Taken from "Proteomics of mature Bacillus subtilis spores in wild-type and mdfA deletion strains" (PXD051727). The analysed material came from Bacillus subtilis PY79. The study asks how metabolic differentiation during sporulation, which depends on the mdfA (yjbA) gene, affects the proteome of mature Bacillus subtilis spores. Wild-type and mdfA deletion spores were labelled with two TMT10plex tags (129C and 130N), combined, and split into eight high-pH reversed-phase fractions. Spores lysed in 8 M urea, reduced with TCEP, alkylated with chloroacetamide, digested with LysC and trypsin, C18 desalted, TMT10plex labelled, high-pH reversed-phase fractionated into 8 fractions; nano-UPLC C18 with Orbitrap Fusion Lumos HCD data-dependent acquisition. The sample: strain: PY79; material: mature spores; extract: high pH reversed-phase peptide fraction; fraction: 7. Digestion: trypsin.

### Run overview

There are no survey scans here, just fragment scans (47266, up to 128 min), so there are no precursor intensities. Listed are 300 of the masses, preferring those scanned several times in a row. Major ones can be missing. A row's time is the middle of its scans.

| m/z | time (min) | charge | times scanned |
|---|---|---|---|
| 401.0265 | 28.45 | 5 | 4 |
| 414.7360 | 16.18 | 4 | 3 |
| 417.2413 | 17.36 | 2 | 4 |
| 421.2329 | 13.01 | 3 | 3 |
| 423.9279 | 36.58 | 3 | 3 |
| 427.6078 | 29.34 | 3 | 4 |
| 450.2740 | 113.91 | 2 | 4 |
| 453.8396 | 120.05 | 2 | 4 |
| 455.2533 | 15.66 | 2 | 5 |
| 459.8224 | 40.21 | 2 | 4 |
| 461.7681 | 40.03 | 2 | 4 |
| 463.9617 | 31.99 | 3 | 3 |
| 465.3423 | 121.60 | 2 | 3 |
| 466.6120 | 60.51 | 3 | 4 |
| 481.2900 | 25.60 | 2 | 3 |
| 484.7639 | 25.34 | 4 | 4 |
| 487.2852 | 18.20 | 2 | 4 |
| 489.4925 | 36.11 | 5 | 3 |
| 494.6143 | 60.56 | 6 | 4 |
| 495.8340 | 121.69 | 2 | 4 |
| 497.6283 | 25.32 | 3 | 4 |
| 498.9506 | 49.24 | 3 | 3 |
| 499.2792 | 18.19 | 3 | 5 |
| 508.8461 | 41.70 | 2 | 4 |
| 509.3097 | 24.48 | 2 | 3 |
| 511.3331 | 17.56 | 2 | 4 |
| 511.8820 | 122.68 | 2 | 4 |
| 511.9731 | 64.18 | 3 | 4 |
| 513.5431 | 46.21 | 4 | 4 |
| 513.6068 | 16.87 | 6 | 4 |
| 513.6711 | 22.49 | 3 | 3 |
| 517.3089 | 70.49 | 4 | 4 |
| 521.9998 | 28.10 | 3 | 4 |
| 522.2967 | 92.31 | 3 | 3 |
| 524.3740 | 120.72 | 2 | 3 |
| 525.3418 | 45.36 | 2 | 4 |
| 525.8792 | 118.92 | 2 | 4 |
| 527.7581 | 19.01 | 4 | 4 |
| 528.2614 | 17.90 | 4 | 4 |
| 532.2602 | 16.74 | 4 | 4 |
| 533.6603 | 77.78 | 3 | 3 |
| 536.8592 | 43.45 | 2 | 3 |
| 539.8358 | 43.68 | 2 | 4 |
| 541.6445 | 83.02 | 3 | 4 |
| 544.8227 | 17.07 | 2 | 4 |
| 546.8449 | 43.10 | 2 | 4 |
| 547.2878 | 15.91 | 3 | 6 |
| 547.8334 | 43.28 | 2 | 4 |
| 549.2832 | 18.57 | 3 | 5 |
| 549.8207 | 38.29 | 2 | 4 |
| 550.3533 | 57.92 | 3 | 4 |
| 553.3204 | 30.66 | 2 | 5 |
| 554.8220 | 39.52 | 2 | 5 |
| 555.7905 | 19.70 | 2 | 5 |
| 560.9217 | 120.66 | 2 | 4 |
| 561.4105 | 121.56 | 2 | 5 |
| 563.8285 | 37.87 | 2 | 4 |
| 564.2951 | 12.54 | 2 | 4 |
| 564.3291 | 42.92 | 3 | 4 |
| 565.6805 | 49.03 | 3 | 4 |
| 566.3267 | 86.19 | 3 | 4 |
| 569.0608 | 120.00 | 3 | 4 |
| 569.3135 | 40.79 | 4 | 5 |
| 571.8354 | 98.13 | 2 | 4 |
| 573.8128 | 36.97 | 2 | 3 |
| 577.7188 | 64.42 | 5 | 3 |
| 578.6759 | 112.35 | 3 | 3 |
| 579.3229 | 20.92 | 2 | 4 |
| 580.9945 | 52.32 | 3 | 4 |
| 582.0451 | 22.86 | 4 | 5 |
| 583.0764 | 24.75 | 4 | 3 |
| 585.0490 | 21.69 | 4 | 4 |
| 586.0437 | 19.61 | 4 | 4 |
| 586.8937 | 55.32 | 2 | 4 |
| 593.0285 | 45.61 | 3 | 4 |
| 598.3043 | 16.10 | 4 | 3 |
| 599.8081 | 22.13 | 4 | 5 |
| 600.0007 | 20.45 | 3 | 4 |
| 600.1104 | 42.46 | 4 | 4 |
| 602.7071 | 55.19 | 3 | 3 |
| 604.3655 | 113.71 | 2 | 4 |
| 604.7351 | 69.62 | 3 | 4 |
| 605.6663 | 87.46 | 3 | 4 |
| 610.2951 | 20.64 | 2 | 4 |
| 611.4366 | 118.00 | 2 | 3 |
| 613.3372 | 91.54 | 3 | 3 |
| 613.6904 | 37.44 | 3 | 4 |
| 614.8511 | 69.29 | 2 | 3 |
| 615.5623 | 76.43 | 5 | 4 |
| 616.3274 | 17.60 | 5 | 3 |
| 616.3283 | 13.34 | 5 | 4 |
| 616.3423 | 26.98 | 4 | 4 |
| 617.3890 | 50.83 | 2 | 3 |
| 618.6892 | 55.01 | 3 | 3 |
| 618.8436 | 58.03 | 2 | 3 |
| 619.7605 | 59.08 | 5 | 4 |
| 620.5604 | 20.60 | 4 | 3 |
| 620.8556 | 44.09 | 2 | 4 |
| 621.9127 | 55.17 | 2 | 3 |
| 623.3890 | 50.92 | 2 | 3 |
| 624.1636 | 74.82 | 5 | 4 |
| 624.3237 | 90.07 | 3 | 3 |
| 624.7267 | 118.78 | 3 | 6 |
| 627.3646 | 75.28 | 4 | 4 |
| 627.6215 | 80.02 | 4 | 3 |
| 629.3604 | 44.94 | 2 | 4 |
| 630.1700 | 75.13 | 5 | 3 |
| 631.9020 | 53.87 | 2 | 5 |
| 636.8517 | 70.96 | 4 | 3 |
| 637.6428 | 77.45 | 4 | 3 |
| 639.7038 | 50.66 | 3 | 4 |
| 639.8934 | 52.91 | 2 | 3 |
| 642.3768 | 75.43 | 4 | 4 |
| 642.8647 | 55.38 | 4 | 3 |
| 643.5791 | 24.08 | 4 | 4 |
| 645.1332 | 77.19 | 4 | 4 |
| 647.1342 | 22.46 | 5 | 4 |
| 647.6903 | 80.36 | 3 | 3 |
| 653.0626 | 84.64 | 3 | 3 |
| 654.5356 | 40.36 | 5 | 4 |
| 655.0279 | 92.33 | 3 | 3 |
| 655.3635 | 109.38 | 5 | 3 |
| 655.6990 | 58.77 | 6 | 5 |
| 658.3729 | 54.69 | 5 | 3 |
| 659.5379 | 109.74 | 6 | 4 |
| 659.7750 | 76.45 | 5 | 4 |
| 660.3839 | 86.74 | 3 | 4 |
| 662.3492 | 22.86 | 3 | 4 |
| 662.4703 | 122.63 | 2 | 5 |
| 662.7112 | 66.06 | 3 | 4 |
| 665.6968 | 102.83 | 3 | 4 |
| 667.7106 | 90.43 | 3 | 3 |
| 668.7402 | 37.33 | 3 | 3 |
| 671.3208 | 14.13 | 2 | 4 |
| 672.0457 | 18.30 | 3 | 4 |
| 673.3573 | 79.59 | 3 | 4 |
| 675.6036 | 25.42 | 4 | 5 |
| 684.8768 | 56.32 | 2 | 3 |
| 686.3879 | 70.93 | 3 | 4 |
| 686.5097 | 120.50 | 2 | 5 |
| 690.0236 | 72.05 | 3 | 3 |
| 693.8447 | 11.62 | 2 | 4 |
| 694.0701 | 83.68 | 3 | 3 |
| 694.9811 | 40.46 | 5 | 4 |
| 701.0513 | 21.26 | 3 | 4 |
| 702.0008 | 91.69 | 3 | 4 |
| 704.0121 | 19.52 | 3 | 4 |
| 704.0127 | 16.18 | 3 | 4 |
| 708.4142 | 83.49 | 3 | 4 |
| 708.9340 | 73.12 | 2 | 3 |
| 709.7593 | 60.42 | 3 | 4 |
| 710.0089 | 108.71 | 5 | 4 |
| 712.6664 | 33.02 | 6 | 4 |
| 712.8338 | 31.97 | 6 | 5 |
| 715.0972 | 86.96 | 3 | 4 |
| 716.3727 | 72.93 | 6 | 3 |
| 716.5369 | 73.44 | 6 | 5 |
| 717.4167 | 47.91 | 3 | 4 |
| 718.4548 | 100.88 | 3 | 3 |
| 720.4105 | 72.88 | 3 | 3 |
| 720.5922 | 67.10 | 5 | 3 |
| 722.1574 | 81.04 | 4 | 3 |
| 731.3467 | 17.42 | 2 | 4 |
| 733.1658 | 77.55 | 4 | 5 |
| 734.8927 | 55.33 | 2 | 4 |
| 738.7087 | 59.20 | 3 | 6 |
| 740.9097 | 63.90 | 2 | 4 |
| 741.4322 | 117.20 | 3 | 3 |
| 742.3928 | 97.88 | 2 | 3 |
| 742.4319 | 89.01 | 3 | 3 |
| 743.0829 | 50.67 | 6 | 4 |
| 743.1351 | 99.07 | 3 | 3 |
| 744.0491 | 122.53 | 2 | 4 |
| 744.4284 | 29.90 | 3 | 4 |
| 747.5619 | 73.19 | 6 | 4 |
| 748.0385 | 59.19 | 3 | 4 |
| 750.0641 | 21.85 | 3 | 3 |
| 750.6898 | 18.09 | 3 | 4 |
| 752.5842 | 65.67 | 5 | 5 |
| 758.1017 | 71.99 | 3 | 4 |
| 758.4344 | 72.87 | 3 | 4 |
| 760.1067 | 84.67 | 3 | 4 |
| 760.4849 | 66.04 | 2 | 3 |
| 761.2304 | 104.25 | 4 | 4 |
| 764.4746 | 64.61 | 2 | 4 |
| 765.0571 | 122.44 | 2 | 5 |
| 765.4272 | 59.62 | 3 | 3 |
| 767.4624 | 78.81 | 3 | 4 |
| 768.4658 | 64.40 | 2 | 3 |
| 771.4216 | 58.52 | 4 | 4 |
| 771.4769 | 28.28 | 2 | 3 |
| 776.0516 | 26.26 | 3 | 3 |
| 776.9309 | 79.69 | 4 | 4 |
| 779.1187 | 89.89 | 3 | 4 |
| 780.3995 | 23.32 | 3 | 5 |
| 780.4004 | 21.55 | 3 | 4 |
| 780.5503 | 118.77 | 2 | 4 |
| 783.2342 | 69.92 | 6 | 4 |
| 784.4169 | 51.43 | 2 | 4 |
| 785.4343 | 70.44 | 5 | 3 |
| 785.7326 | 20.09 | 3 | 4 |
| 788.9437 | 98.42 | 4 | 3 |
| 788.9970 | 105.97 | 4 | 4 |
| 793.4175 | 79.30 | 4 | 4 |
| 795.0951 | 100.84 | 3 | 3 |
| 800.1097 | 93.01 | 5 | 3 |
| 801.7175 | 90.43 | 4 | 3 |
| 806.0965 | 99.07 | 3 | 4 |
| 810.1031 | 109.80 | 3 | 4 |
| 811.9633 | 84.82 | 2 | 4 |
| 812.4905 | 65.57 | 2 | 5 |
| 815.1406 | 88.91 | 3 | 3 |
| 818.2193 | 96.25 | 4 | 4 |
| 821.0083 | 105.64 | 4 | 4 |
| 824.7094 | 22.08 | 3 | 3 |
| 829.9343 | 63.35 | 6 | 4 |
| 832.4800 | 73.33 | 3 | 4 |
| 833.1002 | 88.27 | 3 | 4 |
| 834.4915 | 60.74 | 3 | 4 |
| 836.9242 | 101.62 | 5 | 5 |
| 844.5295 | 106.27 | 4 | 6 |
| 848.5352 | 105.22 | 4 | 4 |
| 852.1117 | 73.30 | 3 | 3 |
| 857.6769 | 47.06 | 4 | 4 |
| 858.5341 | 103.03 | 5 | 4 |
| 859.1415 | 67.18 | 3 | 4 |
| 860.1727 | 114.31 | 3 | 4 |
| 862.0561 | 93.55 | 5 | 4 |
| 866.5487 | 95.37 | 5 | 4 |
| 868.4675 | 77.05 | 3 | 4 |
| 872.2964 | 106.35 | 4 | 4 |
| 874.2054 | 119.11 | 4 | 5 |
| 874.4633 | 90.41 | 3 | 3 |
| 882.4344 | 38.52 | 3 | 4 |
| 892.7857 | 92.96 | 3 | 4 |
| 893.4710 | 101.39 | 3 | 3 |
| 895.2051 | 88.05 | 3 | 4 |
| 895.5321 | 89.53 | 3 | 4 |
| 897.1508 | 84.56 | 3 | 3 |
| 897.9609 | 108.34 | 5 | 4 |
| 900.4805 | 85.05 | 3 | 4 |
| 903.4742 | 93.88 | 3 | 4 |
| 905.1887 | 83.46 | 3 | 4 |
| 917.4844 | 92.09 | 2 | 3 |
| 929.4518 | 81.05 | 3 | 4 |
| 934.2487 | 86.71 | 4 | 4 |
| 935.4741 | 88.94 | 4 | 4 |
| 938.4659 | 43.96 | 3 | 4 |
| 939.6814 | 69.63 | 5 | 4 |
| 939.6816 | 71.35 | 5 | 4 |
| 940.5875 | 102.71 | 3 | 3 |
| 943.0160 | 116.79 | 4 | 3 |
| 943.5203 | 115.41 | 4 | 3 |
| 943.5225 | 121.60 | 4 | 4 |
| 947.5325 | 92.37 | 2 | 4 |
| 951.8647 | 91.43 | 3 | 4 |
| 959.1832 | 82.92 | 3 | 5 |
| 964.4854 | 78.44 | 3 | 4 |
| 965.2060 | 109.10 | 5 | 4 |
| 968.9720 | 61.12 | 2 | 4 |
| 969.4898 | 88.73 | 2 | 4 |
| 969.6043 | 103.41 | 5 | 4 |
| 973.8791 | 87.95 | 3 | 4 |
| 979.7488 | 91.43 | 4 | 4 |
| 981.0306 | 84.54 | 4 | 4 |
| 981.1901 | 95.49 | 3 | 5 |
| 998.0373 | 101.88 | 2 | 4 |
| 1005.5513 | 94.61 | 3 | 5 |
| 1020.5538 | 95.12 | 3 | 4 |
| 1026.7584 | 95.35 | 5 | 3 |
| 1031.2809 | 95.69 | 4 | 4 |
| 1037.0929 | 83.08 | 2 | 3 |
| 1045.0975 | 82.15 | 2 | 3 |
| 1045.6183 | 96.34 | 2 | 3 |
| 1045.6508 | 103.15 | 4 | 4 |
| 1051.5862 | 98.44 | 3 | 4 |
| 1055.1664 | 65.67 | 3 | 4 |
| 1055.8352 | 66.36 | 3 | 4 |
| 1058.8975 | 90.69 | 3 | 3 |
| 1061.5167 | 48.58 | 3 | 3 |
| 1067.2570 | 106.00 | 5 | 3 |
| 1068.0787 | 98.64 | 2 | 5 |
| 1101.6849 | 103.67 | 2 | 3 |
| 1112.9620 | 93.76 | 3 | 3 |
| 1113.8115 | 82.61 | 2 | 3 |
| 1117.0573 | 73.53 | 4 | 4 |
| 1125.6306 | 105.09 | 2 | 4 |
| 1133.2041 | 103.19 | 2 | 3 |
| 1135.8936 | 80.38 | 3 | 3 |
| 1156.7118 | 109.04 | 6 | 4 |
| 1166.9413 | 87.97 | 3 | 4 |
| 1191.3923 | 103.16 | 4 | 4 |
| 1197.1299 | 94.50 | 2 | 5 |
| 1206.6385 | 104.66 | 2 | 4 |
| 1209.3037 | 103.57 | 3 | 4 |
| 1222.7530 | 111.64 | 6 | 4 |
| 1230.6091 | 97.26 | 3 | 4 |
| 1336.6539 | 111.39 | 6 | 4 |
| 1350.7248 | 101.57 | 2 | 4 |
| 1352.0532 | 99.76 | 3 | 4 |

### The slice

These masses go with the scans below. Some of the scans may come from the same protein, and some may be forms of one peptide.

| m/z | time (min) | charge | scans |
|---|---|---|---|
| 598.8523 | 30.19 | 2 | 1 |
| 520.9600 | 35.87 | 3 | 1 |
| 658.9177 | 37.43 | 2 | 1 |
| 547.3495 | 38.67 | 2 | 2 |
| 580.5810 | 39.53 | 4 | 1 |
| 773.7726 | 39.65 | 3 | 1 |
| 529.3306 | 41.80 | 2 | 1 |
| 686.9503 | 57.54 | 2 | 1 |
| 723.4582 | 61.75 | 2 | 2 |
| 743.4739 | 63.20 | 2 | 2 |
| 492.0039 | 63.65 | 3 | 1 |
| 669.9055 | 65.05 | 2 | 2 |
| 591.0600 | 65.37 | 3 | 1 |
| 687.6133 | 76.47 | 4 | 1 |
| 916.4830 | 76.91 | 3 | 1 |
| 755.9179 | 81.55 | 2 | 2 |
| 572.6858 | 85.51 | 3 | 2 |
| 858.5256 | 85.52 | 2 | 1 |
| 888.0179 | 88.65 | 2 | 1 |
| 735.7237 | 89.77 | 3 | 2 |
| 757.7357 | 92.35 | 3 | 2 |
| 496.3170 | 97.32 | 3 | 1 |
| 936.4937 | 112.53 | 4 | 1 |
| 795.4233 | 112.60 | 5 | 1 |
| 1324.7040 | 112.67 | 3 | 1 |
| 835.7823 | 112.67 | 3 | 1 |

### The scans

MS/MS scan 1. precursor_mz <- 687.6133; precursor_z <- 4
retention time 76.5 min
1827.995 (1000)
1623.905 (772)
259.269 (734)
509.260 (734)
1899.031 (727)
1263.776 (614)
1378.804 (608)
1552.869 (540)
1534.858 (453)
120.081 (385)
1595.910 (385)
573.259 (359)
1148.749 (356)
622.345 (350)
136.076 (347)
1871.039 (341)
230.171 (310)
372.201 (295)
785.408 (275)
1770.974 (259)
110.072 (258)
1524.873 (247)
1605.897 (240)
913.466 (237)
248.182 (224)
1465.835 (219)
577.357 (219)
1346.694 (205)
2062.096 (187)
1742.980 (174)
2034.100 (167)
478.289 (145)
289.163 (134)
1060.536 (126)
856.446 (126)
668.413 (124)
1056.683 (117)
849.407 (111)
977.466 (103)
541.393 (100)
Possible identities:
- [TMT6plex]-FTVLTK[TMT6plex]DDSSAFGAYLHM[Oxidation]GGR 99%
Fragment matches: 289.16 (y3), 573.26 (y5), 849.41 (y7), 977.47 (y9), 478.29 (b2), 577.36 (b3), 1148.75 (b6), 1263.78 (b7), 1378.80 (b8), 1465.84 (b9), 1552.87 (b10), 1623.91 (b11), 1770.97 (b12), 1828.00 (b13), 1899.03 (b14), 2062.10 (b15), 372.20 (y4-CH4SO), 509.26 (y5-CH4SO), 622.35 (y6-CH4SO), 785.41 (y7-CH4SO), 856.45 (y8-CH4SO), 913.47 (y9-CH4SO), 1060.54 (y10-CH4SO), 1534.86 (b10-H2O), 1605.90 (b11-H2O), 1524.87 (a10), 1595.91 (a11), 1742.98 (a12), 1871.04 (a14), 2034.10 (a15), 110.07 (imm. H), 120.08 (imm. F), 136.08 (imm. Y), 230.17 (tag ion)

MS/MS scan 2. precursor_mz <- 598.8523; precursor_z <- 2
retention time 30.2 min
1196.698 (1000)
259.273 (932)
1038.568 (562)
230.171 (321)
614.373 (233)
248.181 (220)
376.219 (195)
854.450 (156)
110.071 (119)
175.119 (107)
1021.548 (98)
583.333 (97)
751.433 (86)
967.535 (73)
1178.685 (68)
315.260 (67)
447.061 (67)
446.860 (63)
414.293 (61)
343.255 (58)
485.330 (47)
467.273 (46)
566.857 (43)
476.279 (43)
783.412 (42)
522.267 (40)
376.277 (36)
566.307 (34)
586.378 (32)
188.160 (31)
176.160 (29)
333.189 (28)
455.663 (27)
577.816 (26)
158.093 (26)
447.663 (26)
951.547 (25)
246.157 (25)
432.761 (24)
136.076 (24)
Possible identities:
- [TMT6plex]-LAAEHLSAR 99%
Fragment matches: 175.12 (y1), 246.16 (y2), 333.19 (y3), 583.33 (y5), 783.41 (y7), 854.45 (y8), 343.26 (b1), 414.29 (b2), 485.33 (b3), 614.37 (b4), 751.43 (b5), 376.22 (b5++), 432.76 (b6++), 951.55 (b7), 476.28 (b7++), 158.09 (y1-NH3), 566.31 (y5-NH3), 467.27 (b7-H2O++), 315.26 (a1), 586.38 (a4), 1196.70 (precursor), 110.07 (imm. H), 230.17 (tag ion)

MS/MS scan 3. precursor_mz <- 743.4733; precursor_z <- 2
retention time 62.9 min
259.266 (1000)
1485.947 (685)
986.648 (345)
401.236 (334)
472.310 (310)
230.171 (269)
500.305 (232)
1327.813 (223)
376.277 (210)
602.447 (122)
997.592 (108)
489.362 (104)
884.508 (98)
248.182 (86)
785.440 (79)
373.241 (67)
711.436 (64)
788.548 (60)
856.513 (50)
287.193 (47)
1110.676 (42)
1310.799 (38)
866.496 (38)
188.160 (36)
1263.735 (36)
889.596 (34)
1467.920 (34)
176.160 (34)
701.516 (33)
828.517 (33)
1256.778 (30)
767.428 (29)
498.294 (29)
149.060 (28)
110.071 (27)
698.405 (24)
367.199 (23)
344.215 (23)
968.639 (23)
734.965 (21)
Possible identities:
- [TMT6plex]-GNVPTSVLLK[TMT6plex] 99%
Fragment matches: 376.28 (y1), 489.36 (y2), 602.45 (y3), 701.52 (y4), 788.55 (y5), 889.60 (y6), 986.65 (y7), 287.19 (b1), 401.24 (b2), 500.31 (b3), 698.41 (b5), 785.44 (b6), 884.51 (b7), 997.59 (b8), 1110.68 (b9), 968.64 (y7-H2O), 767.43 (b6-H2O), 866.50 (b7-H2O), 373.24 (a2), 472.31 (a3), 856.51 (a7), 734.97 (precursor-NH3++), 1485.95 (precursor), 498.29 (int. PTSVL), 230.17 (tag ion)

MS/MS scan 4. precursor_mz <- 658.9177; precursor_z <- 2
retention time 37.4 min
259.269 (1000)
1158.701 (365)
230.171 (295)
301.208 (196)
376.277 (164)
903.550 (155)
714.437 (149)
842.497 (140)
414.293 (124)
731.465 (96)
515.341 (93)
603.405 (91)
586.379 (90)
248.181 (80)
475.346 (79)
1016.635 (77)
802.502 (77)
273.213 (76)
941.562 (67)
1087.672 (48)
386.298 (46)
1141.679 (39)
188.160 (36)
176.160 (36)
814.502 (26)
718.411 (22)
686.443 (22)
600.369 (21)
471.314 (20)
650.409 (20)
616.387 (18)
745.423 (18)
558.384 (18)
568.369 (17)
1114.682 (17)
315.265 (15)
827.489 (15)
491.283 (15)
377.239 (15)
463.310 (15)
Possible identities:
- [TMT6plex]-AITAQQVK[TMT6plex] 99%
Fragment matches: 376.28 (y1), 475.35 (y2), 603.41 (y3), 731.47 (y4), 802.50 (y5), 903.55 (y6), 1016.64 (y7), 301.21 (b1), 414.29 (b2), 515.34 (b3), 586.38 (b4), 714.44 (b5), 842.50 (b6), 941.56 (b7), 568.37 (b4-H2O), 273.21 (a1), 386.30 (a2), 558.38 (a4), 686.44 (a5), 814.50 (a6), 650.41 (precursor-NH3++), 230.17 (tag ion)

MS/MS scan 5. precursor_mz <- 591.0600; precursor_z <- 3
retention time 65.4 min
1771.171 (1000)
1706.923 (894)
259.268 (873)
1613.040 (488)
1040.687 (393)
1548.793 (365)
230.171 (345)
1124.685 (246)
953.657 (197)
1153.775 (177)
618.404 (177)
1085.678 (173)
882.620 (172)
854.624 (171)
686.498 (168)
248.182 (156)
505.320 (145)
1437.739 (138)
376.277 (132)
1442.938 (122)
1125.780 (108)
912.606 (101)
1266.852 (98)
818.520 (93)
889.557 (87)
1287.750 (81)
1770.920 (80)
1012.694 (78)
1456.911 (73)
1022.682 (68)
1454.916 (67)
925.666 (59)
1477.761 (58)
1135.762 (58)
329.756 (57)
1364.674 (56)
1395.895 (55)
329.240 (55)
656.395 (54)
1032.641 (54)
Possible identities:
- [TMT6plex]-VK[TMT6plex]PVASILEK[TMT6plex] 99%
Fragment matches: 376.28 (y1), 505.32 (y2), 618.40 (y3), 818.52 (y5), 889.56 (y6), 1085.68 (y8), 1442.94 (y9), 329.24 (b1), 686.50 (b2), 882.62 (b4), 953.66 (b5), 1040.69 (b6), 1153.78 (b7), 1266.85 (b8), 1395.90 (b9), 1022.68 (b6-H2O), 1135.76 (b7-H2O), 854.62 (a4), 925.67 (a5), 1012.69 (a6), 1125.78 (a7), 1771.17 (precursor), 230.17 (tag ion)

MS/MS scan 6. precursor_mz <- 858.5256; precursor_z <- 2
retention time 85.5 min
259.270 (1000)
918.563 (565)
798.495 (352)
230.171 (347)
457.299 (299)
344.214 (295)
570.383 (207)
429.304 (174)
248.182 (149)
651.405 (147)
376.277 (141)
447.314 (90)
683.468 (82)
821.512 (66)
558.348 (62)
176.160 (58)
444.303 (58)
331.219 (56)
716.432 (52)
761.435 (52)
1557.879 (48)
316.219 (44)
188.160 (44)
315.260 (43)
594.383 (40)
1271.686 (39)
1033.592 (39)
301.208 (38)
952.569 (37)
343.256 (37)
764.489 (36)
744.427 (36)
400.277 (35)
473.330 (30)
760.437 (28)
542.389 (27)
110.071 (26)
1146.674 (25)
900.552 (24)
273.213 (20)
Possible identities:
- [TMT6plex]-NIILDPGIGFAK[TMT6plex] 99%
Fragment matches: 376.28 (y1), 447.31 (y2), 594.38 (y3), 651.41 (y4), 764.49 (y5), 821.51 (y6), 918.56 (y7), 1033.59 (y8), 1146.67 (y9), 344.21 (b1), 457.30 (b2), 570.38 (b3), 683.47 (b4), 798.50 (b5), 952.57 (b7), 316.22 (a1), 429.30 (a2), 542.39 (a3), 230.17 (tag ion)

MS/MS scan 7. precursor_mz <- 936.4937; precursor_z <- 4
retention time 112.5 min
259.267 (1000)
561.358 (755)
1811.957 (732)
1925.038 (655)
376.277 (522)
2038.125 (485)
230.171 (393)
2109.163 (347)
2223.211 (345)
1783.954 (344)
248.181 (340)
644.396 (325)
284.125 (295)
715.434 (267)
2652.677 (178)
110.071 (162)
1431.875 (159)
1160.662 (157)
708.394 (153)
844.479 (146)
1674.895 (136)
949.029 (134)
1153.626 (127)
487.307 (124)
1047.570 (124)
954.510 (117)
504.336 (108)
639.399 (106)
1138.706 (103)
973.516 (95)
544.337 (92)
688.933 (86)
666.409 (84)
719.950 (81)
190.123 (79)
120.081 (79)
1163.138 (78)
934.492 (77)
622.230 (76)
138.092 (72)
Possible identities:
- NEGFK[TMT6plex]ELLNTLADHLLANTPADVEEAM[Oxidation]GQK[TMT6plex] 90%
Fragment matches: 376.28 (y1), 504.34 (y2), 561.36 (y3), 708.39 (y4), 934.49 (b6), 1047.57 (b7), 1160.66 (b8), 1674.90 (b13), 1811.96 (b14), 1925.04 (b15), 2038.13 (b16), 2109.16 (b17), 2223.21 (b18), 487.31 (y2-NH3), 544.34 (y3-NH3), 644.40 (y4-CH4SO), 715.43 (y5-CH4SO), 844.48 (y6-CH4SO), 973.52 (y7-CH4SO), 954.51 (b15-NH3++), 1153.63 (b19-H2O++), 1783.95 (a14), 284.13 (int. PAD), 110.07 (imm. H), 120.08 (imm. F), 230.17 (tag ion)

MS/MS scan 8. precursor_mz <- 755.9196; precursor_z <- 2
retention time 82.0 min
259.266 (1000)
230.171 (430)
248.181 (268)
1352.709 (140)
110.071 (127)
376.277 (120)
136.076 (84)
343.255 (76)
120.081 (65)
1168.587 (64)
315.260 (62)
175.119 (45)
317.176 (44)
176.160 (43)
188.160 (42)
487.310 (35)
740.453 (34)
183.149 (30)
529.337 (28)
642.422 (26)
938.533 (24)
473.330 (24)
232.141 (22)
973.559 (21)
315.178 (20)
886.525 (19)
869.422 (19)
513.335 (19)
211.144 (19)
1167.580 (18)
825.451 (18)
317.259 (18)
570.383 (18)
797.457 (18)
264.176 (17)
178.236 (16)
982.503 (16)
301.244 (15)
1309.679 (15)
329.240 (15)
Possible identities:
- [TMT6plex]-IWLTTEFTGGR with an M+1 precursor 85%
Fragment matches: 175.12 (y1), 232.14 (y2), 1167.58 (y10), 343.26 (b1), 529.34 (b2), 642.42 (b3), 973.56 (b6), 315.26 (a1), 120.08 (imm. F), 230.17 (tag ion), 1168.59 (y10 isotope)

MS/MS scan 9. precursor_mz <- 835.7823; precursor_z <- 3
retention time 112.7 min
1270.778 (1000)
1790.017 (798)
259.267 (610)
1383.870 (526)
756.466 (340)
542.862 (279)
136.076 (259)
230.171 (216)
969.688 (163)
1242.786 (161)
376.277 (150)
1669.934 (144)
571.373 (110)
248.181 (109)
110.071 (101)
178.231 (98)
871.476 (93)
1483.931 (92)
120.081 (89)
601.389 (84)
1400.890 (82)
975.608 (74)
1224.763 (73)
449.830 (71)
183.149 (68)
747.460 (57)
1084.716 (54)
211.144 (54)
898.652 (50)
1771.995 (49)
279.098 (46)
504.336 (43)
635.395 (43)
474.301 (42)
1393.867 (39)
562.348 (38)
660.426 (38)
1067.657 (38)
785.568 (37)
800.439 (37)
Possible identities: none found

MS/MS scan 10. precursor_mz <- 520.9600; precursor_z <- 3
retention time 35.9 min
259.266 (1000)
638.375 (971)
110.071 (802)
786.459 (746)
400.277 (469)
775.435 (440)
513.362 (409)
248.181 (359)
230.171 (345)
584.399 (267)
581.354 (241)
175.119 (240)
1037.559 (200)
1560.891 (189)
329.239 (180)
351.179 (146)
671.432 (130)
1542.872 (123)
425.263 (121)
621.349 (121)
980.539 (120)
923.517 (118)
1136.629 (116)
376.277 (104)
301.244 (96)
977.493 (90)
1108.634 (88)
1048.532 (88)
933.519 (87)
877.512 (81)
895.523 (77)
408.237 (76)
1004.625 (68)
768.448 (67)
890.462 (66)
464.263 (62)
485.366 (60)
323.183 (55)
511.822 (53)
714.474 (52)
Possible identities:
- [TMT6plex]-VAIASDHGGVHIR 90%
Fragment matches: 175.12 (y1), 425.26 (y3), 581.35 (y5), 638.38 (y6), 775.44 (y7), 890.46 (y8), 977.49 (y9), 1048.53 (y10), 329.24 (b1), 400.28 (b2), 513.36 (b3), 584.40 (b4), 671.43 (b5), 786.46 (b6), 923.52 (b7), 980.54 (b8), 1037.56 (b9), 1136.63 (b10), 408.24 (y3-NH3), 621.35 (y6-NH3), 768.45 (b6-H2O), 301.24 (a1), 485.37 (a3), 895.52 (a7), 1108.63 (a10), 1560.89 (precursor), 351.18 (int. HGGV), 110.07 (imm. H), 230.17 (tag ion)

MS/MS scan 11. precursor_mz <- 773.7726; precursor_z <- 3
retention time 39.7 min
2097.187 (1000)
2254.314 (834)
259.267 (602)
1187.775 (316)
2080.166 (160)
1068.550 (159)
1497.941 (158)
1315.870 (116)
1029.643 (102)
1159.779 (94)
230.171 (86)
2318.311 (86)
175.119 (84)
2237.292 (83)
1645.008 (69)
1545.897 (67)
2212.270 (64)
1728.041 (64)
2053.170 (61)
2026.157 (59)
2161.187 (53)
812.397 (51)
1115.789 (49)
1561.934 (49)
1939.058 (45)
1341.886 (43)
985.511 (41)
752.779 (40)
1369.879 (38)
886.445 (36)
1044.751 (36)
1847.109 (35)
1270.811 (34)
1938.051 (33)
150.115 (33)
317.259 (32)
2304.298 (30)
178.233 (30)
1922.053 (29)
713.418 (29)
Possible identities:
- [TMT6plex]-K[TMT6plex]K[TMT6plex]QDM[Oxidation]VQFTTAYR 90%
Fragment matches: 175.12 (y1), 886.45 (y7), 985.51 (y8), 1187.78 (b4), 1561.93 (b7), 1068.55 (y9-CH4SO), 1270.81 (b5-CH4SO), 1369.88 (b6-CH4SO), 1497.94 (b7-CH4SO), 1645.01 (b8-CH4SO), 1847.11 (b10-CH4SO), 1044.75 (a3), 1159.78 (a4), 230.17 (tag ion)

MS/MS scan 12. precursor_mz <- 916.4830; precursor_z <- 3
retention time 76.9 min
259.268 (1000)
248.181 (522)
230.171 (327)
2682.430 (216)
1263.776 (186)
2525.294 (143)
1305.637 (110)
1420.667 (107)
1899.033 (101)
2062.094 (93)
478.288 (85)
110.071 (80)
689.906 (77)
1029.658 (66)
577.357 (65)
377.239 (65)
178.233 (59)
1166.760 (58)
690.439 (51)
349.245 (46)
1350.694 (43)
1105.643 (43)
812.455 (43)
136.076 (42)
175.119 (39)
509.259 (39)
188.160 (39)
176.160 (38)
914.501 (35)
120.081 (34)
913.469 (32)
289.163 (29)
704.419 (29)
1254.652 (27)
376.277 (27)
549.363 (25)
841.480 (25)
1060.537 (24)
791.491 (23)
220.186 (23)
The same neutral mass as scan 1, in a different charge state and at about the same time. Shared peaks include that scan's b2, b3, b7, b14, b15 and y3.
Possible identities:
- [TMT6plex]-FTVLTK[TMT6plex]DDSSAFGAYLHM[Oxidation]GGR 99%
Fragment matches: 175.12 (y1), 289.16 (y3), 377.24 (b1), 478.29 (b2), 577.36 (b3), 690.44 (b4), 791.49 (b5), 1263.78 (b7), 689.91 (b8++), 812.46 (b11++), 914.50 (b13++), 1899.03 (b14), 2062.09 (b15), 509.26 (y5-CH4SO), 913.47 (y9-CH4SO), 1060.54 (y10-CH4SO), 1305.64 (y13-CH4SO), 1420.67 (y14-CH4SO), 349.25 (a1), 549.36 (a3), 110.07 (imm. H), 120.08 (imm. F), 136.08 (imm. Y), 230.17 (tag ion)

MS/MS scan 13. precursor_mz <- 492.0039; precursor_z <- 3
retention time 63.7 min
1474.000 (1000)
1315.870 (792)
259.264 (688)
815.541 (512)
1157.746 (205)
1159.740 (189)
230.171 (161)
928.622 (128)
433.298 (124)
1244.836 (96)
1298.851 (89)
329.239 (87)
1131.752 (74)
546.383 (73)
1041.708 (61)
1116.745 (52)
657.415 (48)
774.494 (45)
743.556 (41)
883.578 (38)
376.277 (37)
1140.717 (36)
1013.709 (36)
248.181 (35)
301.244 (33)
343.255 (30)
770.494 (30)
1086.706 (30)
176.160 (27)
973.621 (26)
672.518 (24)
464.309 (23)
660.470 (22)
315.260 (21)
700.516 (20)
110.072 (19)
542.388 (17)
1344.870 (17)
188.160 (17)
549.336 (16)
Possible identities:
- [TMT6plex]-LK[TMT6plex]DLIGK[TMT6plex] 95%
Fragment matches: 376.28 (y1), 433.30 (y2), 546.38 (y3), 774.49 (y5), 1131.75 (y6), 343.26 (b1), 700.52 (b2), 815.54 (b3), 928.62 (b4), 1041.71 (b5), 315.26 (a1), 672.52 (a2), 1013.71 (a5), 1474.00 (precursor), 230.17 (tag ion)

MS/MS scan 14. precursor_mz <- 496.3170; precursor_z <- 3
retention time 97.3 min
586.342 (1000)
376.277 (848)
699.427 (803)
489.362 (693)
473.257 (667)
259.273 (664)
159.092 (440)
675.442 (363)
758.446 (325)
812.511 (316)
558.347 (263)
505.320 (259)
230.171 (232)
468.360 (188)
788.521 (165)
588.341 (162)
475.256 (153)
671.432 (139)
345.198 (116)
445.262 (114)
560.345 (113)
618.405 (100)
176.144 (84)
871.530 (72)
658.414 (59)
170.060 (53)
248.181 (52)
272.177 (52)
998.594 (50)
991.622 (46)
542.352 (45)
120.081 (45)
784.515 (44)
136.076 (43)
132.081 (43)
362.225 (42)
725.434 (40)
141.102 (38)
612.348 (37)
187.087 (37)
Possible identities:
- [TMT6plex]-DQLLLWLK[TMT6plex] 99%
Fragment matches: 376.28 (y1), 489.36 (y2), 675.44 (y3), 788.52 (y4), 345.20 (b1), 473.26 (b2), 586.34 (b3), 699.43 (b4), 812.51 (b5), 998.59 (b6), 658.41 (y3-NH3), 445.26 (a2), 558.35 (a3), 671.43 (a4), 784.52 (a5), 159.09 (imm. W), 230.17 (tag ion)
Probably co-isolated: [TMT6plex]-MNILGLIEK[TMT6plex] (3+), giving 475.26 (b2), 505.32 (y2), 588.34 (b3), 618.41 (y3), 758.45 (b5), 871.53 (b6)

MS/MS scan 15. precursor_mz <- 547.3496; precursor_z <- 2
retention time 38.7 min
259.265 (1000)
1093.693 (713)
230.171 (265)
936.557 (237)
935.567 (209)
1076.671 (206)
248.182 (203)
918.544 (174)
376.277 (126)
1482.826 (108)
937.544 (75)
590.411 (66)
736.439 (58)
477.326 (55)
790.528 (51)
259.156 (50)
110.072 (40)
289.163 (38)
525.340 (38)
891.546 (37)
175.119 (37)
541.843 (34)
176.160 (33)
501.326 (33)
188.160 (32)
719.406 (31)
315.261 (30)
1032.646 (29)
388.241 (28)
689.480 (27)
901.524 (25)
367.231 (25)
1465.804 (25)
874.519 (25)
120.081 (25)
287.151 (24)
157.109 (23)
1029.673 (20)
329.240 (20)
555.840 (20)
Possible identities:
- RFTVLTK[TMT6plex] 90%
Fragment matches: 376.28 (y1), 477.33 (y2), 590.41 (y3), 689.48 (y4), 790.53 (y5), 287.15 (b2-NH3), 1093.69 (precursor), 120.08 (imm. F), 230.17 (tag ion)

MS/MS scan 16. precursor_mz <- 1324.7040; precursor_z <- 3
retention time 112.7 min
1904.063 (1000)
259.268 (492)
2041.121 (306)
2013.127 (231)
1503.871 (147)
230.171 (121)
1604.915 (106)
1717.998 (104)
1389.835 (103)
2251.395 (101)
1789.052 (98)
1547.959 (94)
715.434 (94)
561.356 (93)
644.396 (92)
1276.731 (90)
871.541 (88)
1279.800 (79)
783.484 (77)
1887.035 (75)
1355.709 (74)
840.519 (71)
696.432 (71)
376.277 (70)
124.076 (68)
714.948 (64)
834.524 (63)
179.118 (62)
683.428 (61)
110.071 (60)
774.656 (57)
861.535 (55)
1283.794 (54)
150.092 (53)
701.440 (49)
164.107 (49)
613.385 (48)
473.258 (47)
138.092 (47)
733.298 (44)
Relative to scan 7, this peptide measures about 229.14 Da heavier. The peaks in common include scan 7's y1 and y3. Moved by the same mass: scan 7's b7 to 1276.73, b13 to 1904.06, b14 to 2041.12.
Possible identities:
- [TMT6plex]-NEGFK[TMT6plex]ELLNTLADHLLANTPADVEEAM[Oxidation]GQK[TMT6plex] 90%
Fragment matches: 376.28 (y1), 561.36 (y3), 473.26 (b2), 1276.73 (b7), 1503.87 (b9), 1604.92 (b10), 1718.00 (b11), 1904.06 (b13), 2041.12 (b14), 644.40 (y4-CH4SO), 715.43 (y5-CH4SO), 1355.71 (y11-CH4SO), 1887.04 (b13-NH3), 2013.13 (a14), 110.07 (imm. H), 230.17 (tag ion)

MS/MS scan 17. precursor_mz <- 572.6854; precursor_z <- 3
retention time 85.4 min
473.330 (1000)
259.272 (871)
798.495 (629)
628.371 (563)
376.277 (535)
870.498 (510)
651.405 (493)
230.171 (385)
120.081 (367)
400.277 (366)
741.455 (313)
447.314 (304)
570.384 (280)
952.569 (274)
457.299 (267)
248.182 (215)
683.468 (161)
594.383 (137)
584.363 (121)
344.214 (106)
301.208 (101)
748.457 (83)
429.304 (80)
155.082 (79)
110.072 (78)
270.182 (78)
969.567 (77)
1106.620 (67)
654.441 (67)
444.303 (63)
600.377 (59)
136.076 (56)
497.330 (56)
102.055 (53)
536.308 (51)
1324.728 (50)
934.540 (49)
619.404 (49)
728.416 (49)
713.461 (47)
The same neutral mass as scan 6, at another charge and at about the same time. Shared peaks include scan 6's b3, b4, b5, b7, y1, y2, y3 and y4.
Possible identities:
- [TMT6plex]-NIILDPGIGFAK[TMT6plex] 99%
Fragment matches: 376.28 (y1), 447.31 (y2), 594.38 (y3), 651.41 (y4), 344.21 (b1), 457.30 (b2), 570.38 (b3), 683.47 (b4), 798.50 (b5), 952.57 (b7), 429.30 (a2), 155.08 (int. PG), 120.08 (imm. F), 230.17 (tag ion)

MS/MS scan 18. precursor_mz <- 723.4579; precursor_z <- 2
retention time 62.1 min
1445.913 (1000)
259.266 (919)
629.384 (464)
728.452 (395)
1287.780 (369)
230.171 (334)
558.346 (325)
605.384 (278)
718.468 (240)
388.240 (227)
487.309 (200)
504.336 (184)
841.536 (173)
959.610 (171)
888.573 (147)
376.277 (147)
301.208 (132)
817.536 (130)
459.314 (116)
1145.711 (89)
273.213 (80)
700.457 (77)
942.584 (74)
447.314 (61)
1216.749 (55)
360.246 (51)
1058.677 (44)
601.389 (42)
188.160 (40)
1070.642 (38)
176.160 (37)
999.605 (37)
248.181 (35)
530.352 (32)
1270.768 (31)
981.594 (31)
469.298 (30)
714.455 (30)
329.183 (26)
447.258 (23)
Possible identities:
- [TMT6plex]-ASVAAVITGAK[TMT6plex] 99%
Fragment matches: 376.28 (y1), 447.31 (y2), 504.34 (y3), 605.38 (y4), 718.47 (y5), 817.54 (y6), 888.57 (y7), 959.61 (y8), 1058.68 (y9), 1145.71 (y10), 301.21 (b1), 388.24 (b2), 487.31 (b3), 558.35 (b4), 629.38 (b5), 728.45 (b6), 841.54 (b7), 942.58 (b8), 999.61 (b9), 1070.64 (b10), 700.46 (y5-H2O), 469.30 (b3-H2O), 981.59 (b9-H2O), 273.21 (a1), 360.25 (a2), 459.31 (a3), 530.35 (a4), 601.39 (a5), 714.46 (precursor-H2O++), 1445.91 (precursor), 329.18 (int. SVAA), 230.17 (tag ion)

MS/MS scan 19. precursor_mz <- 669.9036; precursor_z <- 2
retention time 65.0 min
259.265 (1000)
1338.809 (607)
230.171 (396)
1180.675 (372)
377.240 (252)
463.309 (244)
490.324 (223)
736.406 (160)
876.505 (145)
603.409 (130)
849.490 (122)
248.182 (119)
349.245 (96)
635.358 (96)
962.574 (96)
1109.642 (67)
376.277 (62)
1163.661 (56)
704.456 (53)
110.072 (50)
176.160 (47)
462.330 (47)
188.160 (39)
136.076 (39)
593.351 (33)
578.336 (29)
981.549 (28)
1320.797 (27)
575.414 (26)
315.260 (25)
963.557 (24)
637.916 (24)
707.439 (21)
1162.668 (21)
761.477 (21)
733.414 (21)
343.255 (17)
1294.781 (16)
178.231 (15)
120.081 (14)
Possible identities:
- [TMT6plex]-FLLTGDSK[TMT6plex] 99%
Fragment matches: 376.28 (y1), 463.31 (y2), 578.34 (y3), 635.36 (y4), 736.41 (y5), 849.49 (y6), 962.57 (y7), 377.24 (b1), 490.32 (b2), 603.41 (b3), 704.46 (b4), 761.48 (b5), 876.51 (b6), 349.25 (a1), 462.33 (a2), 575.41 (a3), 1338.81 (precursor), 120.08 (imm. F), 230.17 (tag ion)

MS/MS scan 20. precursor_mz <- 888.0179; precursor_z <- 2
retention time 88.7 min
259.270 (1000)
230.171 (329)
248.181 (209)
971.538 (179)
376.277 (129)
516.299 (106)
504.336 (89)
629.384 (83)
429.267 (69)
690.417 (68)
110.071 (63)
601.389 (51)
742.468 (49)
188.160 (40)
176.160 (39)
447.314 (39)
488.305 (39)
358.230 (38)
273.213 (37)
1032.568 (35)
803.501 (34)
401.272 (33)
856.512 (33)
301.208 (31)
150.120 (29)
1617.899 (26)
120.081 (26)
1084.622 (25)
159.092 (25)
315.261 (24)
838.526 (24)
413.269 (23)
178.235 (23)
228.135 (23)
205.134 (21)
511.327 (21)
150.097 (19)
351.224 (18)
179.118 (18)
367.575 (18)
Possible identities:
- [TMT6plex]-AGASIINDIWGAK[TMT6plex] with an M+1 precursor 99%
Fragment matches: 376.28 (y1), 447.31 (y2), 504.34 (y3), 690.42 (y4), 803.50 (y5), 1032.57 (y7), 301.21 (b1), 358.23 (b2), 429.27 (b3), 516.30 (b4), 629.38 (b5), 742.47 (b6), 856.51 (b7), 971.54 (b8), 1084.62 (b9), 273.21 (a1), 401.27 (a3), 488.31 (a4), 601.39 (a5), 159.09 (imm. W), 230.17 (tag ion)

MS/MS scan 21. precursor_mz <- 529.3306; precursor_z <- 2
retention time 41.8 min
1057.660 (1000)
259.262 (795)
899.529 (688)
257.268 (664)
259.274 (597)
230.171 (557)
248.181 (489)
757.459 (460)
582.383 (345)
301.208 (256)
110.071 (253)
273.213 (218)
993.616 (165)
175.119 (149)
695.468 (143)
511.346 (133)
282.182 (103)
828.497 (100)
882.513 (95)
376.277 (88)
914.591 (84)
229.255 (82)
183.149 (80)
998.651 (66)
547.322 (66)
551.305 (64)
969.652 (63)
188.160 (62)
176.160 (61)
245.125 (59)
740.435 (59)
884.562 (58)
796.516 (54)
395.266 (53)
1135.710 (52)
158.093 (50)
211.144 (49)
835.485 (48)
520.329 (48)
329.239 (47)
Possible identities:
- [TMT6plex]-APIALTSR 99%
Fragment matches: 175.12 (y1), 547.32 (y5), 757.46 (y7), 301.21 (b1), 511.35 (b3), 582.38 (b4), 695.47 (b5), 796.52 (b6), 158.09 (y1-NH3), 245.13 (y2-NH3), 740.44 (y7-NH3), 273.21 (a1), 520.33 (precursor-H2O++), 1057.66 (precursor), 282.18 (int. PIA), 395.27 (int. PIAL), 230.17 (tag ion)

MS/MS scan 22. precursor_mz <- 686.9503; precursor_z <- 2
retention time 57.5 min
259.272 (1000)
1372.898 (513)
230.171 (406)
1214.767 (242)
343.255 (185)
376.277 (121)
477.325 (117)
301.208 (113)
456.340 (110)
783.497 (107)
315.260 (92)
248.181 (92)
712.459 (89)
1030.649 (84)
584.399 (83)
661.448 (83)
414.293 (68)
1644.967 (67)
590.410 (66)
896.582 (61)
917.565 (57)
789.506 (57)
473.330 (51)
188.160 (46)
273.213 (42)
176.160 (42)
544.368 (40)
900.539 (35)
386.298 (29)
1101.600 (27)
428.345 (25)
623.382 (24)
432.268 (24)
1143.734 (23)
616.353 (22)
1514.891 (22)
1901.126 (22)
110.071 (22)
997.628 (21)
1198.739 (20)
Possible identities:
- [TMT6plex]-LIQQAITK[TMT6plex] 99%
Fragment matches: 376.28 (y1), 477.33 (y2), 590.41 (y3), 661.45 (y4), 789.51 (y5), 917.57 (y6), 1030.65 (y7), 343.26 (b1), 456.34 (b2), 584.40 (b3), 712.46 (b4), 783.50 (b5), 896.58 (b6), 997.63 (b7), 900.54 (y6-NH3), 315.26 (a1), 428.35 (a2), 1372.90 (precursor), 230.17 (tag ion)

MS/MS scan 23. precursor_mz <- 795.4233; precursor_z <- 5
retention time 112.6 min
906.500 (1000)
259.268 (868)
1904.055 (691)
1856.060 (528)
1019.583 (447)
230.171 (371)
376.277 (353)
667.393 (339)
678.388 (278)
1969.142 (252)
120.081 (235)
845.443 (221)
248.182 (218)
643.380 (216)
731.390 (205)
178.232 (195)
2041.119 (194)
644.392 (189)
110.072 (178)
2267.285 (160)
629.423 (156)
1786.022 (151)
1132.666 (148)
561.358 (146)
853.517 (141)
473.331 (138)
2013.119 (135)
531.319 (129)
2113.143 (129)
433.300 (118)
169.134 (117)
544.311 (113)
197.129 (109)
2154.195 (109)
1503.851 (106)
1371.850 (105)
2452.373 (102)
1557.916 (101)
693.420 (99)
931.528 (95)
Possible identities:
- [TMT6plex]-NEGFK[TMT6plex]ELLNTLADHLLANTPADVEEAM[Oxidation]GQK[TMT6plex] with an M+1 precursor 60%
- [TMT6plex]-NEGFK[TMT6plex]ELLNTLADHLLAN[Deamidated]TPADVEEAM[Oxidation]GQK[TMT6plex] 25%
Fragment matches (first sequence): 376.28 (y1), 561.36 (y3), 1503.85 (b9), 1904.06 (b13), 2041.12 (b14), 2154.20 (b15), 2267.29 (b16), 2452.37 (b18), 644.39 (y4-CH4SO), 2013.12 (a14), 110.07 (imm. H), 120.08 (imm. F), 230.17 (tag ion)

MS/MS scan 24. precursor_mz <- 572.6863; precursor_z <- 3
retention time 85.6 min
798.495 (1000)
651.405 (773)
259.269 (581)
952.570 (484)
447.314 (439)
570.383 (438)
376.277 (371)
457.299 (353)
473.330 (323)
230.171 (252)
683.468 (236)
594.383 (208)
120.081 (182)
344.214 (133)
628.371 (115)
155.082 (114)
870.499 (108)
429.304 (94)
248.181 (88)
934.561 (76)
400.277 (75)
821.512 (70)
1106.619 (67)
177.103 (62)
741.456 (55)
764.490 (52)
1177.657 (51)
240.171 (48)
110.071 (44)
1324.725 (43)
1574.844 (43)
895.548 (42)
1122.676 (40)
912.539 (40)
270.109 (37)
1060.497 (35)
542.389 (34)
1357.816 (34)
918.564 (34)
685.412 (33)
The same neutral mass as scan 6, in a different charge state and at about the same time. The peaks in common include scan 6's b7, y1, y2, y3, y4, y5, y6 and y7.
Possible identities:
- [TMT6plex]-NIILDPGIGFAK[TMT6plex] 99%
Fragment matches: 376.28 (y1), 447.31 (y2), 594.38 (y3), 651.41 (y4), 764.49 (y5), 821.51 (y6), 918.56 (y7), 344.21 (b1), 457.30 (b2), 570.38 (b3), 683.47 (b4), 798.50 (b5), 895.55 (b6), 952.57 (b7), 1122.68 (b9), 934.56 (b7-H2O), 429.30 (a2), 542.39 (a3), 155.08 (int. PG), 270.11 (int. DPG), 120.08 (imm. F), 230.17 (tag ion)

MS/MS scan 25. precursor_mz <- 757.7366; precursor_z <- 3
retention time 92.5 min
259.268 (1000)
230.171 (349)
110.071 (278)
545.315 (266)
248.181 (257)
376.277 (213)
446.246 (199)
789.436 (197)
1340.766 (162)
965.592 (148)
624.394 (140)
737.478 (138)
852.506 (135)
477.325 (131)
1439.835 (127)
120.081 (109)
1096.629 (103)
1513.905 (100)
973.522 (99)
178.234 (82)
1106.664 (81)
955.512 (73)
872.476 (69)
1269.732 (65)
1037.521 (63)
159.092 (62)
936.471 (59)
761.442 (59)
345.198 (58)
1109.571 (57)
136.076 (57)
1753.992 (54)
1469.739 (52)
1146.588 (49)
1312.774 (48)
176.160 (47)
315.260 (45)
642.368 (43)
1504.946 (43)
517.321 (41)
Possible identities:
- [TMT6plex]-TDVPFM[Oxidation]THMLDLFTK[TMT6plex] with an M+1 precursor 99%
Fragment matches: 376.28 (y1), 477.33 (y2), 624.39 (y3), 737.48 (y4), 852.51 (y5), 965.59 (y6), 1096.63 (y7), 446.25 (b2), 545.32 (b3), 642.37 (b4), 789.44 (b5), 936.47 (b6), 1037.52 (b7), 872.48 (b6-CH4SO), 973.52 (b7-CH4SO), 1469.74 (b11-CH4SO), 517.32 (a3), 761.44 (a5), 110.07 (imm. H), 120.08 (imm. F), 230.17 (tag ion)

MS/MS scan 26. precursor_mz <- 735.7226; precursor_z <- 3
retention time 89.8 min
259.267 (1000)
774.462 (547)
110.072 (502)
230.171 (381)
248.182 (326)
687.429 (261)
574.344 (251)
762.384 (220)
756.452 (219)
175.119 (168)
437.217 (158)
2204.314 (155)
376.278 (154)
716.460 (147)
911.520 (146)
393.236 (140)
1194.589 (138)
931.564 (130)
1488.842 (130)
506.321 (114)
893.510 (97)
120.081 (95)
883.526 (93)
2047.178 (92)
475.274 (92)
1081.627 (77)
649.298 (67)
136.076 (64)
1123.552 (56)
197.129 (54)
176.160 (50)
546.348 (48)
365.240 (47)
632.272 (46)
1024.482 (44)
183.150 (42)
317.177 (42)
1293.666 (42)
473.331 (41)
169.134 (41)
Possible identities:
- [TMT6plex]-SASVLSHVAVFDIPDFDR with an M+1 precursor 99%
Fragment matches: 175.12 (y1), 437.22 (y3), 649.30 (y5), 762.38 (y6), 1024.48 (y8), 1123.55 (y9), 1194.59 (y10), 1293.67 (y11), 475.27 (b3), 574.34 (b4), 687.43 (b5), 774.46 (b6), 911.52 (b7), 1081.63 (b9), 632.27 (y5-NH3), 756.45 (b6-H2O), 893.51 (b7-H2O), 546.35 (a4), 883.53 (a7), 110.07 (imm. H), 120.08 (imm. F), 230.17 (tag ion)

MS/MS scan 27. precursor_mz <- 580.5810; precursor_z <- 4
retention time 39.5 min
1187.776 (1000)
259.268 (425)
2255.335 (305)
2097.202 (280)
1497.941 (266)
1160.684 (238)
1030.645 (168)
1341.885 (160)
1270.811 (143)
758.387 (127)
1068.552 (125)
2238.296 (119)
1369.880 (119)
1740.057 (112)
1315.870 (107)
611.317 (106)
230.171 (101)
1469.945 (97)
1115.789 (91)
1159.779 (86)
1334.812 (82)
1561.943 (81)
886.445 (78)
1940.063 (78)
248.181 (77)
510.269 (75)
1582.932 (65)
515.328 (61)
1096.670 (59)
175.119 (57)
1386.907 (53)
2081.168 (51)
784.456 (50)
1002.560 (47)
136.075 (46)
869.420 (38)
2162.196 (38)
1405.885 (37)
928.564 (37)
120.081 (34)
Same neutral mass as scan 11, in a different charge state and at about the same time. Recurring here: that scan's b4, b7, y1 and y7.
Possible identities:
- [TMT6plex]-K[TMT6plex]K[TMT6plex]QDM[Oxidation]VQFTTAYR 99%
Fragment matches: 175.12 (y1), 510.27 (y4), 611.32 (y5), 758.39 (y6), 886.45 (y7), 1187.78 (b4), 1334.81 (b5), 1561.94 (b7), 869.42 (y7-NH3), 1068.55 (y9-CH4SO), 1270.81 (b5-CH4SO), 1369.88 (b6-CH4SO), 1497.94 (b7-CH4SO), 1159.78 (a4), 120.08 (imm. F), 136.08 (imm. Y), 230.17 (tag ion)

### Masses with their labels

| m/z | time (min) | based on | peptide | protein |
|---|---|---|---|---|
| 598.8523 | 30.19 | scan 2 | [TMT6plex]-LAAEHLSAR | yqiS |
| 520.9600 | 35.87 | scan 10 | [TMT6plex]-VAIASDHGGVHIR | ywlF |
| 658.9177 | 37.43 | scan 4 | [TMT6plex]-AITAQQVK[TMT6plex] | tsf |
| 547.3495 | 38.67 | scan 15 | RFTVLTK[TMT6plex] | tsf |
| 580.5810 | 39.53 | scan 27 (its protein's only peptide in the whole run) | [TMT6plex]-K[TMT6plex]K[TMT6plex]QDM[Oxidation]VQFTTAYR | mgsA (rests on one peptide) |
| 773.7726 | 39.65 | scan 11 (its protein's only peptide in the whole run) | [TMT6plex]-K[TMT6plex]K[TMT6plex]QDM[Oxidation]VQFTTAYR | mgsA (rests on one peptide) |
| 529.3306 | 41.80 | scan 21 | [TMT6plex]-APIALTSR | yqiS |
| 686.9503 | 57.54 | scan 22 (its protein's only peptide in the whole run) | [TMT6plex]-LIQQAITK[TMT6plex] | levR (rests on one peptide) |
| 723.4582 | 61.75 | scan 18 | [TMT6plex]-ASVAAVITGAK[TMT6plex] | yqiS |
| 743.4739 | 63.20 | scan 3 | [TMT6plex]-GNVPTSVLLK[TMT6plex] | yqiS |
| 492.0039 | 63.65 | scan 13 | [TMT6plex]-LK[TMT6plex]DLIGK[TMT6plex] | yqiS |
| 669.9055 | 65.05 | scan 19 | [TMT6plex]-FLLTGDSK[TMT6plex] | yqiS |
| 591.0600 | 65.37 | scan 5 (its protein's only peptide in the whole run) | [TMT6plex]-VK[TMT6plex]PVASILEK[TMT6plex] | yjbM (rests on one peptide) |
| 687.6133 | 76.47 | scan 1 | [TMT6plex]-FTVLTK[TMT6plex]DDSSAFGAYLHM[Oxidation]GGR | tsf |
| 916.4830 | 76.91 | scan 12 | [TMT6plex]-FTVLTK[TMT6plex]DDSSAFGAYLHM[Oxidation]GGR | tsf |
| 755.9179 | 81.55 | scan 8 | [TMT6plex]-IWLTTEFTGGR with an M+1 precursor | ywlF |
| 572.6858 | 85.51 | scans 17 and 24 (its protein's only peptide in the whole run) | [TMT6plex]-NIILDPGIGFAK[TMT6plex] | sul (rests on one peptide) |
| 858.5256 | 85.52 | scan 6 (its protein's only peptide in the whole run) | [TMT6plex]-NIILDPGIGFAK[TMT6plex] | sul (rests on one peptide) |
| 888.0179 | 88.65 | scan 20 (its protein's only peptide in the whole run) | [TMT6plex]-AGASIINDIWGAK[TMT6plex] with an M+1 precursor | sul (rests on one peptide) |
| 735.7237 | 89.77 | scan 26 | [TMT6plex]-SASVLSHVAVFDIPDFDR with an M+1 precursor | yqiS |
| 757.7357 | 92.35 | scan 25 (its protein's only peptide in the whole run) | [TMT6plex]-TDVPFM[Oxidation]THMLDLFTK[TMT6plex] with an M+1 precursor | hisB (rests on one peptide) |
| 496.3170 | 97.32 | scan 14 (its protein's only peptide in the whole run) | [TMT6plex]-DQLLLWLK[TMT6plex] | nadR (rests on one peptide) |
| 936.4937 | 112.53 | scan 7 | NEGFK[TMT6plex]ELLNTLADHLLANTPADVEEAM[Oxidation]GQK[TMT6plex] | tsf |
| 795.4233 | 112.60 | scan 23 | [TMT6plex]-NEGFK[TMT6plex]ELLNTLADHLLANTPADVEEAM[Oxidation]GQK[TMT6plex] with an M+1 precursor (uncertain) | tsf |
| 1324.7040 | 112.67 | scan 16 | [TMT6plex]-NEGFK[TMT6plex]ELLNTLADHLLANTPADVEEAM[Oxidation]GQK[TMT6plex] | tsf |
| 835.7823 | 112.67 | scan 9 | unknown | - |

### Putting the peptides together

- Scans 1, 4, 7, 12, 15, 16 and 23: 4 peptides of Elongation factor Ts (tsf, P80700). These scans cover residues 2-9, 85-114 and 140-161 of its 293 residues.
- Scans 2, 3, 13, 18, 19, 21 and 26: 7 peptides of Probable phosphate butyryltransferase (yqiS, P54530). These scans cover residues 3-9, 34-50, 94-103, 114-131 and 258-276 of its 299 residues.
- Scans 6, 17, 20 and 24: 2 peptides of Dihydropteroate synthase (sul, P28822). These scans cover residues 119-131 and 185-196 of its 285 residues.
- Scans 8 and 10: 2 peptides of Putative sugar phosphate isomerase YwlF (ywlF, P39156). These scans cover residues 3-15 and 123-133 of its 149 residues.